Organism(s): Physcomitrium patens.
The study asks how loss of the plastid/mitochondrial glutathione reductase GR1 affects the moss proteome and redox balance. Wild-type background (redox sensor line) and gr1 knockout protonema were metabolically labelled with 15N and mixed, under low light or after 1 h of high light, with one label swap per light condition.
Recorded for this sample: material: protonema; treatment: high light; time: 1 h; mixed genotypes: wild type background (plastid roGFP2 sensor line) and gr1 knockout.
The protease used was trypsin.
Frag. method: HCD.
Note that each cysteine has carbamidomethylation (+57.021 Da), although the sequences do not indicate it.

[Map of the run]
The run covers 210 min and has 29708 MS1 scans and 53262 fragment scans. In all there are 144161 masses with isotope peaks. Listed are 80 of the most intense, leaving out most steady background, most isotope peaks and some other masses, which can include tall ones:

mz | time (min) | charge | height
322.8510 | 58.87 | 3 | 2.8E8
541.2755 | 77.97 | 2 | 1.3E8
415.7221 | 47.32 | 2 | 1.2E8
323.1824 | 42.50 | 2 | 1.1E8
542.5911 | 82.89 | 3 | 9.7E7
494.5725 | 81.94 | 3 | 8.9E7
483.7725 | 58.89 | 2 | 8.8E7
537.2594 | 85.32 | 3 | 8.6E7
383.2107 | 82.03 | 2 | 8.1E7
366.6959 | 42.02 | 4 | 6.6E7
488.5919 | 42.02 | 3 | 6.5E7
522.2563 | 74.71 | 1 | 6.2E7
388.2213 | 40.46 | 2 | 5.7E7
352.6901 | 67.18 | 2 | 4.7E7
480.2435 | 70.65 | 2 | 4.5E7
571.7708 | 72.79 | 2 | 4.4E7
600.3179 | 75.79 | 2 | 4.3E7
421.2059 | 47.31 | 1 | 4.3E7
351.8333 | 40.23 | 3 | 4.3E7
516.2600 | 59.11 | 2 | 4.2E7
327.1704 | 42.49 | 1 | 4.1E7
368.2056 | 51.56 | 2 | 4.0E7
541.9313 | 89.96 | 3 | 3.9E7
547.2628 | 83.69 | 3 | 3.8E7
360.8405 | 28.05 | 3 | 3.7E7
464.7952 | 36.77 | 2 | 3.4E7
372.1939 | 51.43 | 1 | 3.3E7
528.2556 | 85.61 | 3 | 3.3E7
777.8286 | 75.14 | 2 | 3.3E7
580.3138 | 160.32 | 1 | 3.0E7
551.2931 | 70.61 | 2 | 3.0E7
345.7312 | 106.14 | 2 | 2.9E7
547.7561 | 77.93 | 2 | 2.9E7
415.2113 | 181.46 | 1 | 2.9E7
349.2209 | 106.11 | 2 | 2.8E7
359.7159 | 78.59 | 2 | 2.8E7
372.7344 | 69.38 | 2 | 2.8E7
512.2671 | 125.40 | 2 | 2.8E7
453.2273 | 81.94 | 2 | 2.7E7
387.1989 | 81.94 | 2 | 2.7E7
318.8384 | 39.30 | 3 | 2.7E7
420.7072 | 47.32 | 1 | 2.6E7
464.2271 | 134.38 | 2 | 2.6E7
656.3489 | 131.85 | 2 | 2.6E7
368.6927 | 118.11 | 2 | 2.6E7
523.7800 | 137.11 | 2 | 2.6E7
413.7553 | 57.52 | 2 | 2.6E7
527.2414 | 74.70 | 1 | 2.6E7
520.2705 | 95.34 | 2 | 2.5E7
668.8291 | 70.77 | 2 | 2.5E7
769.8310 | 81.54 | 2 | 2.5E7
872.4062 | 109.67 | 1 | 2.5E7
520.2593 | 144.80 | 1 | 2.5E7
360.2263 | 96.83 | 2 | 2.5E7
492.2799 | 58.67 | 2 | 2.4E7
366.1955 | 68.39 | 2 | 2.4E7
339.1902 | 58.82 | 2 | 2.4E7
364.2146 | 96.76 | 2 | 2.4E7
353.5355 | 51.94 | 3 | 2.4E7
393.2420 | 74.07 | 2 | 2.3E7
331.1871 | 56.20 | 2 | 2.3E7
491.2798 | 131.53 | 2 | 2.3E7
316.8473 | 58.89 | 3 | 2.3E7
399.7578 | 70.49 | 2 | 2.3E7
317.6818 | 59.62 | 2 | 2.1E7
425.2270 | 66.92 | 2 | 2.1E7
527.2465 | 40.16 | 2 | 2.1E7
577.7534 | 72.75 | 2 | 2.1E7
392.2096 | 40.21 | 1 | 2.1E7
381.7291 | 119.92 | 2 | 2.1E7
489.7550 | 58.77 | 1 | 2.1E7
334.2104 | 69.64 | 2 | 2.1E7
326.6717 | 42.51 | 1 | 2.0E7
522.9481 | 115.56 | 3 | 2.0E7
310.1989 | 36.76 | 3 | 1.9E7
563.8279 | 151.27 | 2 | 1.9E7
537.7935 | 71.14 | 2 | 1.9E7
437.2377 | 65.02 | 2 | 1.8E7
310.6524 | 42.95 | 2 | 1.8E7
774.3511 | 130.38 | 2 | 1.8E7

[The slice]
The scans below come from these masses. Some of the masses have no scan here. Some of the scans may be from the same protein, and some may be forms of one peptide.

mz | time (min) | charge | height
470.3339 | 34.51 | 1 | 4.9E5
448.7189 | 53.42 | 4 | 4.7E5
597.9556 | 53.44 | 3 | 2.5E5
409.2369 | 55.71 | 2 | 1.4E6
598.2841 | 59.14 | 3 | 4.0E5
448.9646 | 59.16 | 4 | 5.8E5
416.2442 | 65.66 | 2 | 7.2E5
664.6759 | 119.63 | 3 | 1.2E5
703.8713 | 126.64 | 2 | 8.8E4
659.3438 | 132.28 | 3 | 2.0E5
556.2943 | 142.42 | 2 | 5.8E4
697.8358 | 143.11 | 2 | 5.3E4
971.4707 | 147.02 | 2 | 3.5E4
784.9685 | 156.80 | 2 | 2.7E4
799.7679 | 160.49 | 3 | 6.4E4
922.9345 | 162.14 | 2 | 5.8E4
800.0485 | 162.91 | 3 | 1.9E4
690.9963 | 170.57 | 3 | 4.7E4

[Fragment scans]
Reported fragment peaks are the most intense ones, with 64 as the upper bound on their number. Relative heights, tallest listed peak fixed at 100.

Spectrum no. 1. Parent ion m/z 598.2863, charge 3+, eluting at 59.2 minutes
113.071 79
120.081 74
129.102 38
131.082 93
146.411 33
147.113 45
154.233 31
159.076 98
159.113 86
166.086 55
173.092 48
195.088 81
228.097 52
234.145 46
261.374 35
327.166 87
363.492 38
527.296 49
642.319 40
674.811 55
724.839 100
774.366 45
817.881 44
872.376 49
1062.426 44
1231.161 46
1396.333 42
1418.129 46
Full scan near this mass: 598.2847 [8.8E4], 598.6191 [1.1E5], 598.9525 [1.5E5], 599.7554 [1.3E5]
Best hit: GTSVTAFEKDDN(+0.98)GHVSK (high)
Protein: monodehydroascorbate reductase (NADH) (Mdhar2, Q2I827)
Ions assigned:
724.84  y13^2
159.08  b2
131.08  a2
327.17  b4-H2O
195.09  int(GH)
120.08  imm(F)
228.10  b3-H2O
872.38  y8
527.30  y5
173.09  int(TA)
234.15  y2
147.11  y1
774.37  y14^2
817.88  y15^2
642.32  y6
129.10  y1-H2O

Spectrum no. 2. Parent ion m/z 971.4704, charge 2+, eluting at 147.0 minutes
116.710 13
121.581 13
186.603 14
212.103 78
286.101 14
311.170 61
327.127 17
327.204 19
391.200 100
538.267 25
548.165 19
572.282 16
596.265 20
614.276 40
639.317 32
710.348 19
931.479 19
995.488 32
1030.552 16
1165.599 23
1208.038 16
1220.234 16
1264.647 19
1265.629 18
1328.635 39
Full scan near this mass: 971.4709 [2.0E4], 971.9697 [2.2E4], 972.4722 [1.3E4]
Best hit: TSDPNVYAVGDIATFPM(+15.99)K (fairly high)
Protein: monodehydroascorbate reductase (NADH) (Mdhar2, Q2I827)
Ions assigned:
391.20  y3
212.10  int(PN)
311.17  int(PNV)
614.28  b6
1328.64  y12
639.32  y5
995.49  y9
538.27  y4
1165.60  y11
596.27  b6-H2O
710.35  y6
1264.65  y12-CH4SO
327.20  y3-CH4SO
327.13  int(DPN)
1030.55  y10-CH4SO
286.10  b3-H2O

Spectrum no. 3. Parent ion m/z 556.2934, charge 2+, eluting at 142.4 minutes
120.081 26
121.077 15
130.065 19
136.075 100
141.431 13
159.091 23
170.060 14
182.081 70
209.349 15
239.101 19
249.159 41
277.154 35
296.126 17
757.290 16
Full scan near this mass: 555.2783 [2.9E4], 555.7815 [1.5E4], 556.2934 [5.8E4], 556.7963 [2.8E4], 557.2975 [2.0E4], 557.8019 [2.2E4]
Best hit: YIVVGGGVAGGY (medium)
Protein: monodehydroascorbate reductase (NADH) (Mdhar2, Q2I827), if the peptide is right
Ions assigned:
136.08  imm(Y)
182.08  y1
249.16  a2
277.15  b2
239.10  y2
296.13  y3

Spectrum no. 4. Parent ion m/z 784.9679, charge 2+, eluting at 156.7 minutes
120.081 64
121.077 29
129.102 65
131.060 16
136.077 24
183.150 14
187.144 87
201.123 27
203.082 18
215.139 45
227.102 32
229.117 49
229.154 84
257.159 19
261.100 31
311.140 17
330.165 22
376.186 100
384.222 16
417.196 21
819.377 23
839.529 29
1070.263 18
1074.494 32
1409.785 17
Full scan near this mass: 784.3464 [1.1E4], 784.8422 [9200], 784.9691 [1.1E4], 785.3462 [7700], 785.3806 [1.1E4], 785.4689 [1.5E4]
Best hit: TLDSTLVVVGVGAKPL (medium)
Protein: monodehydroascorbate reductase (NADH) (Mdhar2, Q2I827), if the peptide is right
Ions assigned:
187.14  a2
229.15  y2
215.14  b2
839.53  y9
330.17  b3
417.20  b4
257.16  int(GAK)

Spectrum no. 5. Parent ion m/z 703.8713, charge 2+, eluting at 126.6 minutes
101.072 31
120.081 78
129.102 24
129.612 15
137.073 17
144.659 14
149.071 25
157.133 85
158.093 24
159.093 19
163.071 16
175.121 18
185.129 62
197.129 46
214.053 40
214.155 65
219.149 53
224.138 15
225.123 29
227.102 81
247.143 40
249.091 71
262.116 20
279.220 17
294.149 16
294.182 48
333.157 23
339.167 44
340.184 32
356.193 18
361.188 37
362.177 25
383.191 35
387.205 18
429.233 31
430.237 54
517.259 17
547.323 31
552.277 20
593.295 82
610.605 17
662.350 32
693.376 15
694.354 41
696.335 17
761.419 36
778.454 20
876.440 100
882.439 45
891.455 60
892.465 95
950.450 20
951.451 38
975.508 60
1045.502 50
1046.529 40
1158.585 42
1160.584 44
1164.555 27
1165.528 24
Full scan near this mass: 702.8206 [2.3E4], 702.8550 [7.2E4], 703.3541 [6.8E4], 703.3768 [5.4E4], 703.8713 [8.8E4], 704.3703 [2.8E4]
Best hit: VFNAVDVDGTITR (high)
Protein: Enoyl reductase (ER) domain-containing protein (LOC112275486, A9SJC9)
Ions assigned:
876.44  y8
120.08  imm(F)
975.51  y9
219.15  a2
1160.58  y11
247.14  b2
1046.53  y10
361.19  b3
761.42  y7
662.35  y6
547.32  y5
158.09  y1-NH3
333.16  int(FNA)
175.12  y1

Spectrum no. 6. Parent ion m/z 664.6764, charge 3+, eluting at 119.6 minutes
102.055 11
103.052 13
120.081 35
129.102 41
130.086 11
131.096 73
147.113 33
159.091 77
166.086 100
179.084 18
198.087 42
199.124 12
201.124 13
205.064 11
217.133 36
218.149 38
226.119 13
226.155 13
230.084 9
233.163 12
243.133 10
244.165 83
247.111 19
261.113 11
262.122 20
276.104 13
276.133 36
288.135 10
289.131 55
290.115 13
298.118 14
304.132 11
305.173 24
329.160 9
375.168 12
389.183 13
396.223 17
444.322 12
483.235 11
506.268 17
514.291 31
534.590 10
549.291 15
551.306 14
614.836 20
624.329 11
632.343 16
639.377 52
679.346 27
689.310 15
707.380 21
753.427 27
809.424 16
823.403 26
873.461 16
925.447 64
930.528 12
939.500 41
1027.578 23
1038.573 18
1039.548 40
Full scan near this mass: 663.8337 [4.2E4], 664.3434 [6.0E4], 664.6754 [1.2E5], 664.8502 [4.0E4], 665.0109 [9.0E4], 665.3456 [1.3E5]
Best hit: VM(+15.99)GAFLEGGSPDENKLIAK (high)
Protein: monodehydroascorbate reductase (NADH) (Mdhar2, Q2I827)
Ions assigned:
129.10  y1-H2O
218.15  y2
276.13  a3
120.08  imm(F)
147.11  y1
514.29  y9^2
679.35  y13^2
1027.58  y9
614.84  y12^2
247.11  b2
809.42  y15^2
873.46  y17^2
549.29  y10-NH3^2
201.12  y2-NH3
930.53  y8
375.17  b4
444.32  y4
304.13  b3
102.06  imm(E)
130.09  y1-NH3

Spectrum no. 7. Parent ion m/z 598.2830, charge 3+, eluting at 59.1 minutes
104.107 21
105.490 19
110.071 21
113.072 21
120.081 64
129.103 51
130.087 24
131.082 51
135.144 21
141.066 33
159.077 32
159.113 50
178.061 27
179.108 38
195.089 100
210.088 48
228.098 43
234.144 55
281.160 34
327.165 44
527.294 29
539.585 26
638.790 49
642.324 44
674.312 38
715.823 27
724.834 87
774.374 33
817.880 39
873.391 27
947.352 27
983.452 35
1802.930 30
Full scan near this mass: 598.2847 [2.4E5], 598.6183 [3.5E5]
The same precursor as scan 1 and at about the same time. Recurring here: scan 1's b2, y2, y5, y6, y13^2, y14^2 and y15^2.
Best hit: GTSVTAFEKDDN(+0.98)GHVSK (high)
Protein: monodehydroascorbate reductase (NADH) (Mdhar2, Q2I827)
Ions assigned:
195.09  int(GH)
724.83  y13^2
120.08  imm(F)
234.14  y2
129.10  y1-H2O
131.08  a2
638.79  y11^2
327.17  b4-H2O
642.32  y6
228.10  b3-H2O
817.88  y15^2
674.31  y12^2
983.45  y9-NH3
141.07  b2-H2O
774.37  y14^2
159.08  b2
527.29  y5
715.82  y13-H2O^2
130.09  y1-NH3
110.07  imm(H)

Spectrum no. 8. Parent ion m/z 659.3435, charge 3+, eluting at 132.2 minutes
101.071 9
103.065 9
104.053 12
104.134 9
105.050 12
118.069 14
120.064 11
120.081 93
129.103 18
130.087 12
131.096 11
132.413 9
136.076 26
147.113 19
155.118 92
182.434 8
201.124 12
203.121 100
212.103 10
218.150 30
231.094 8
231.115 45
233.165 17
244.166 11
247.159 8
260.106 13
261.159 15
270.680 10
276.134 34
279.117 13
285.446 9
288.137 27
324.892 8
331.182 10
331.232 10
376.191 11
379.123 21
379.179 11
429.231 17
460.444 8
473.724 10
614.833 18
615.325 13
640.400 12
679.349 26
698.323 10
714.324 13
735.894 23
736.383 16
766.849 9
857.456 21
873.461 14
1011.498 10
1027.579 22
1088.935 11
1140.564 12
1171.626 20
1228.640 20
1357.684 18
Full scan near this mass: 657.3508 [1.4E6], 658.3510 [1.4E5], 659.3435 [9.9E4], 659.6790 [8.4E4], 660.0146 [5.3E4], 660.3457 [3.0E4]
Relative to scan 6, this peptide measures about 16.00 Da lighter. Recurring here: that scan's y1, y2, y9, y12^2, y13^2 and y17^2. Shifted by that mass: that scan's b2 to 231.12, b3 to 288.14.
Best hit: VMGAFLEGGSPDENKLIAK (high)
Protein: monodehydroascorbate reductase (NADH) (Mdhar2, Q2I827)
Ions assigned:
203.12  a2
120.08  imm(F)
231.12  b2
276.13  int(GAF)
218.15  y2
288.14  b3
679.35  y13^2
735.89  y14^2
1027.58  y9
1228.64  y12
1171.63  y11
147.11  y1
1357.68  y13
129.10  y1-H2O
614.83  y12^2
233.17  int(FL-CO)
261.16  int(FL)
873.46  y17^2
260.11  int(MGA)
104.05  imm(M)
130.09  y1-NH3
201.12  y2-NH3
331.23  y3
766.85  b15^2

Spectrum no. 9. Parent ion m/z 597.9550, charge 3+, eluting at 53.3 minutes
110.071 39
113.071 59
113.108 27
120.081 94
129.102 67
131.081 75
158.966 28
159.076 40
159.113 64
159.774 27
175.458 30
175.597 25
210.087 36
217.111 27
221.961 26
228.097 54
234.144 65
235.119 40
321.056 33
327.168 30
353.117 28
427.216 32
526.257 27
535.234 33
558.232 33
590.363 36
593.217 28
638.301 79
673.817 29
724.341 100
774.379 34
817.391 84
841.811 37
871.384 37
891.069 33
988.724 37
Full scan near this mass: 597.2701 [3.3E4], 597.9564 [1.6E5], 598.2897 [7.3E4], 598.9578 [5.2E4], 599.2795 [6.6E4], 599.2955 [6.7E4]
Relative to scan 7, the neutral mass is about 0.98 Da lighter. The peaks in common include scan 7's b2 and y2. Shifted by that mass, divided by the ion's charge: scan 7's y11^2 to 638.30, y12^2 to 673.82, y13^2 to 724.34, y15^2 to 817.39.
Best hit: GTSVTAFEKDDNGHVSK (fairly high)
Protein: monodehydroascorbate reductase (NADH) (Mdhar2, Q2I827)
Ions assigned:
724.34  y13^2
120.08  imm(F)
817.39  y15^2
638.30  y11^2
131.08  a2
129.10  y1-H2O
234.14  y2
228.10  b3-H2O
159.08  b2
110.07  imm(H)
871.38  y8
327.17  b4-H2O
673.82  y12^2

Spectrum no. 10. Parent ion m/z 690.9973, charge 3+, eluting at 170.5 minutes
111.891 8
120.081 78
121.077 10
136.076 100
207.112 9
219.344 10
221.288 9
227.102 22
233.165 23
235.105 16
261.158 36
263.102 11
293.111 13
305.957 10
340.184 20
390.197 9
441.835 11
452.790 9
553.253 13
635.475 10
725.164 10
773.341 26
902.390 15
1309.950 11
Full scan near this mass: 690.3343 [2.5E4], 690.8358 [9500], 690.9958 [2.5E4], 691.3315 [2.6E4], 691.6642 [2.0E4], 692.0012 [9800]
Best hit: LFTPELASFYEGYYENK (fairly high)
Protein: monodehydroascorbate reductase (NADH) (Mdhar2, Q2I827)
Ions assigned:
136.08  imm(Y)
120.08  imm(F)
261.16  b2
773.34  y6
233.17  a2
227.10  int(PE)
340.18  int(PEL)
235.11  int(SF)
902.39  y7
553.25  y4
293.11  int(YE)
390.20  y3
207.11  int(SF-CO)

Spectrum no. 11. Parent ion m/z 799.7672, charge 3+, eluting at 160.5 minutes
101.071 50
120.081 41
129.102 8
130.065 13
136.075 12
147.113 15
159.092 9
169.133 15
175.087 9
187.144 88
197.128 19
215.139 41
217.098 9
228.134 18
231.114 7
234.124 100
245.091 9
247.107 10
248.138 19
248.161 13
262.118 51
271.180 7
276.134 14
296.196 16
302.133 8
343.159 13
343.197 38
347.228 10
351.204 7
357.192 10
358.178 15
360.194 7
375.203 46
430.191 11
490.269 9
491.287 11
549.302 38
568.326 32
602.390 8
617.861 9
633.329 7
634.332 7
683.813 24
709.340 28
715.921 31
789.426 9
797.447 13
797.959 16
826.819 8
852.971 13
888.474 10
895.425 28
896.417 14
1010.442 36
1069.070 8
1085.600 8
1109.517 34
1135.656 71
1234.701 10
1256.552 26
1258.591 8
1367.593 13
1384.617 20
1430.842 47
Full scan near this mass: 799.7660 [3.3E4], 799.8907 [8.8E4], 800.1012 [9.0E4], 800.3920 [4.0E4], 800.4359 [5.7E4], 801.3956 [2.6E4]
Best hit: NFLSDVQYPVVPGHEIVGVVTK (high)
Protein: Enoyl reductase (ER) domain-containing protein (LOC112275486, A9SJC9)
Ions assigned:
234.12  a2
1135.66  y11
262.12  b2
101.07  imm(Q)
1430.84  y14
375.20  b3
215.14  y4-NH3^2
120.08  imm(F)
568.33  y11^2
715.92  y14^2
197.13  int(PV)
228.13  int(VQ)
296.20  int(PVV)
358.18  b3-NH3
147.11  y1
169.13  int(PV-CO)
797.45  y15^2
248.16  y2
343.16  int(DVQ)
852.97  y16-NH3^2
136.08  imm(Y)
430.19  int(SDVQ)
491.29  y9^2
1234.70  y12
347.23  y3
357.19  b3-H2O
245.09  b2-NH3
617.86  y12^2
602.39  y6
129.10  y1-H2O
302.13  int(SDV)
360.19  int(YPV)
Probably mixed in: TIQFVDWCPTGFK [z=2] - b3 343.20, y3 351.20, b4 490.27, y5 549.30, y8 1010.44

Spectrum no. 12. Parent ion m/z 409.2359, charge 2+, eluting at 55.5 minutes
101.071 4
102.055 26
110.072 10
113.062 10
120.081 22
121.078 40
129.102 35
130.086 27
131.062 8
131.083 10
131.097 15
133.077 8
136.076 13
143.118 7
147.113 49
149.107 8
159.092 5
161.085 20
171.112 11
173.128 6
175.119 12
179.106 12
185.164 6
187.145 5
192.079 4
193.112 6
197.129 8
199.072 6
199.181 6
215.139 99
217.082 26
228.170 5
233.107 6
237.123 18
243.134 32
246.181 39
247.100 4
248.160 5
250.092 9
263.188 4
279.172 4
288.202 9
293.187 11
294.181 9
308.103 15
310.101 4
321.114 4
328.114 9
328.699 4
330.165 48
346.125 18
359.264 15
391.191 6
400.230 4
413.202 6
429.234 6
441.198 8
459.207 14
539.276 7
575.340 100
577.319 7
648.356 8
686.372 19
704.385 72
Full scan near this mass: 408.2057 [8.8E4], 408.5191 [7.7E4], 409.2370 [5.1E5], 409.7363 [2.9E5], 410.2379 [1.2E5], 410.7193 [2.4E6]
Best hit: LESEIVK (high)
Protein: monodehydroascorbate reductase (NADH) (Mdhar2, Q2I827)
Ions assigned:
575.34  y5
215.14  a2
704.39  y6
147.11  y1
330.17  b3
246.18  y2
129.10  y1-H2O
243.13  b2
130.09  y1-NH3
217.08  int(ES)
102.06  imm(E)
686.37  y6-H2O
346.13  int(ESE)
359.26  y3
459.21  b4
328.11  int(ESE-H2O)
441.20  b4-H2O
199.07  int(ES-H2O)
429.23  int(SEIV)
228.17  y2-H2O
400.23  prec-H2O^2
279.17  y5-H2O^2

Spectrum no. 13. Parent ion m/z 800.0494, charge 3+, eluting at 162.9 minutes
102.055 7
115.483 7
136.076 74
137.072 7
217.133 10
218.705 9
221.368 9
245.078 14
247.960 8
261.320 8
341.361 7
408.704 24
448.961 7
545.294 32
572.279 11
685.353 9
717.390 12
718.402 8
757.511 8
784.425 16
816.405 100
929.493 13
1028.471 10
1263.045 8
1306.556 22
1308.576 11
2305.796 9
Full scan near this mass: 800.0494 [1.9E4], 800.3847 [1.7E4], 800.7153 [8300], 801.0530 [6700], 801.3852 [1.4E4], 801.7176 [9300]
Best hit: AAEKGEVVDEYDYLPFFYSR (fairly high)
Protein: monodehydroascorbate reductase (NADH) (Mdhar2, Q2I827)
Ions assigned:
816.41  y6
136.08  imm(Y)
408.70  y6^2
1306.56  b12
784.43  b8
245.08  int(DE)
929.49  y7
572.28  y4
1028.47  b10
685.35  b7
102.06  imm(E)

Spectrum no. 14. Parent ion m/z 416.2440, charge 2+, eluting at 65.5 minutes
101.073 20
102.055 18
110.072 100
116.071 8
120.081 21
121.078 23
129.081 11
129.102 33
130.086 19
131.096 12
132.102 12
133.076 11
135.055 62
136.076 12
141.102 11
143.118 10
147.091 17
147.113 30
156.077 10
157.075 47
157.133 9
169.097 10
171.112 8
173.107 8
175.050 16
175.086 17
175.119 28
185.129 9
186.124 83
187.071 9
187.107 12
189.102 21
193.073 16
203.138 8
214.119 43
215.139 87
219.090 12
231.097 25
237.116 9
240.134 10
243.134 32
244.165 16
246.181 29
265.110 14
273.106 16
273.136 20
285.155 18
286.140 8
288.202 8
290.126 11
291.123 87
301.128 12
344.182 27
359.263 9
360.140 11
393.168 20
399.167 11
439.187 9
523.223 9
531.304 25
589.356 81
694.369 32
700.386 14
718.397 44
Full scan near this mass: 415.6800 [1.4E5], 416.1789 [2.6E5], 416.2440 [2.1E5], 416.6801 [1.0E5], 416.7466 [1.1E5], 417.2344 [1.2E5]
Best hit: LETEIVK (high)
Protein: a variant or close relative of monodehydroascorbate reductase (NADH) (Mdhar2, Q2I827)
Ions assigned:
215.14  a2
589.36  y5
718.40  y6
129.10  y1-H2O
243.13  b2
147.11  y1
246.18  y2
344.18  b3
130.09  y1-NH3
102.06  imm(E)
700.39  y6-H2O
360.14  int(ETE)
359.26  y3

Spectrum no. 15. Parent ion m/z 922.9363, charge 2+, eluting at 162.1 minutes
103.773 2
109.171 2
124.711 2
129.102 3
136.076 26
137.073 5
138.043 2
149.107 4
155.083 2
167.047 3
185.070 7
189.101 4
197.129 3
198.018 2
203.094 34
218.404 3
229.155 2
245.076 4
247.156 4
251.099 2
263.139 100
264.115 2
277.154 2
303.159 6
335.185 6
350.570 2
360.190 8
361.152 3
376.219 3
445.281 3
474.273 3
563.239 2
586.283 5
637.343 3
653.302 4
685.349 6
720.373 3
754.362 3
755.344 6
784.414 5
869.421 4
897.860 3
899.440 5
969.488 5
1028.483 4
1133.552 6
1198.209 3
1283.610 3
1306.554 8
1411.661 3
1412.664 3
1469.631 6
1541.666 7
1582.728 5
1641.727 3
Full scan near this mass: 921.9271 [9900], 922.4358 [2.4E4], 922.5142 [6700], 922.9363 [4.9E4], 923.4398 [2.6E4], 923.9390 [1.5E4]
Relative to scan 13, this peptide measures about 553.27 Da lighter. Recurring here: scan 13's b7, b8, b10 and b12. Shifted by that mass: scan 13's y6 to 263.14 (y2 here), y7 to 376.22 (y3 here).
Best hit: AAEKGEVVDEYDYLPF (high)
Protein: monodehydroascorbate reductase (NADH) (Mdhar2, Q2I827)
Ions assigned:
263.14  y2
136.08  imm(Y)
1306.55  b12
1469.63  b13
685.35  b7
784.41  b8
586.28  b6
1582.73  b14
899.44  b9
245.08  int(DE)
1028.48  b10
376.22  y3
277.15  int(YL)

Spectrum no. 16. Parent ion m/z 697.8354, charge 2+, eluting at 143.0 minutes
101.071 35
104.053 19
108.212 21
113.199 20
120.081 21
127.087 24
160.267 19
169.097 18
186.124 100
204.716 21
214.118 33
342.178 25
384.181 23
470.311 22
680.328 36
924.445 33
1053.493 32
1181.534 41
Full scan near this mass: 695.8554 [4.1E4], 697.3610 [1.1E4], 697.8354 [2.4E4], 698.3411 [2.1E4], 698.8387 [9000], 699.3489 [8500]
Best hit: NVQEMLDFAAEK (fairly high)
Protein: Enoyl reductase (ER) domain-containing protein (LOC112275486, A9SJC9)
Ions assigned:
186.12  a2
1181.53  y10
680.33  y6
101.07  imm(Q)
924.45  y8
214.12  b2
1053.49  y9
342.18  b3
120.08  imm(F)
104.05  imm(M)

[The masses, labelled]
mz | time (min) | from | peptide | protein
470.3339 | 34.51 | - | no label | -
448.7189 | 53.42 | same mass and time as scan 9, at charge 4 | GTSVTAFEKDDNGHVSK | Mdhar2
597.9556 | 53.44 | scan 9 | GTSVTAFEKDDNGHVSK | Mdhar2
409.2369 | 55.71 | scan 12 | LESEIVK | Mdhar2
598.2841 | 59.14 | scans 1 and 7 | GTSVTAFEKDDN(+0.98)GHVSK | Mdhar2
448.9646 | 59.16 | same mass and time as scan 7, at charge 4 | GTSVTAFEKDDN(+0.98)GHVSK | Mdhar2
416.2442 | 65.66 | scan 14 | LETEIVK | a variant or close relative of Mdhar2
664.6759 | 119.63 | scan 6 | VM(+15.99)GAFLEGGSPDENKLIAK | Mdhar2
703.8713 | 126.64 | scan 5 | VFNAVDVDGTITR | Enoyl reductase (ER) domain-containing protein (A9SJC9)
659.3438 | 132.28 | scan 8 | VMGAFLEGGSPDENKLIAK | Mdhar2
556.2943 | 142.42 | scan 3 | YIVVGGGVAGGY (uncertain) | Mdhar2, if the peptide is right
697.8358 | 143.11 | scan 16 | NVQEMLDFAAEK | Enoyl reductase (ER) domain-containing protein (A9SJC9)
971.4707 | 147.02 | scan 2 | TSDPNVYAVGDIATFPM(+15.99)K | Mdhar2
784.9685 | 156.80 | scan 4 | TLDSTLVVVGVGAKPL (uncertain) | Mdhar2, if the peptide is right
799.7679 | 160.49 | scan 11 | NFLSDVQYPVVPGHEIVGVVTK | Enoyl reductase (ER) domain-containing protein (A9SJC9)
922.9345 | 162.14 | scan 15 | AAEKGEVVDEYDYLPF | Mdhar2
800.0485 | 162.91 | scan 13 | AAEKGEVVDEYDYLPFFYSR | Mdhar2
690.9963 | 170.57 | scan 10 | LFTPELASFYEGYYENK | Mdhar2

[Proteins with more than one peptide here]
- Scans 1, 2, 6, 7, 8, 9, 10, 12, 13, 14 and 15: 8 peptides of monodehydroascorbate reductase (NADH) (Mdhar2, Q2I827) or of its close relatives. Scans 3 and 4 may belong here too.
- Scans 5, 11 and 16: 3 peptides of Enoyl reductase (ER) domain-containing protein (LOC112275486, A9SJC9). These scans cover residues 55-76, 120-132 and 304-315 of its 356 residues.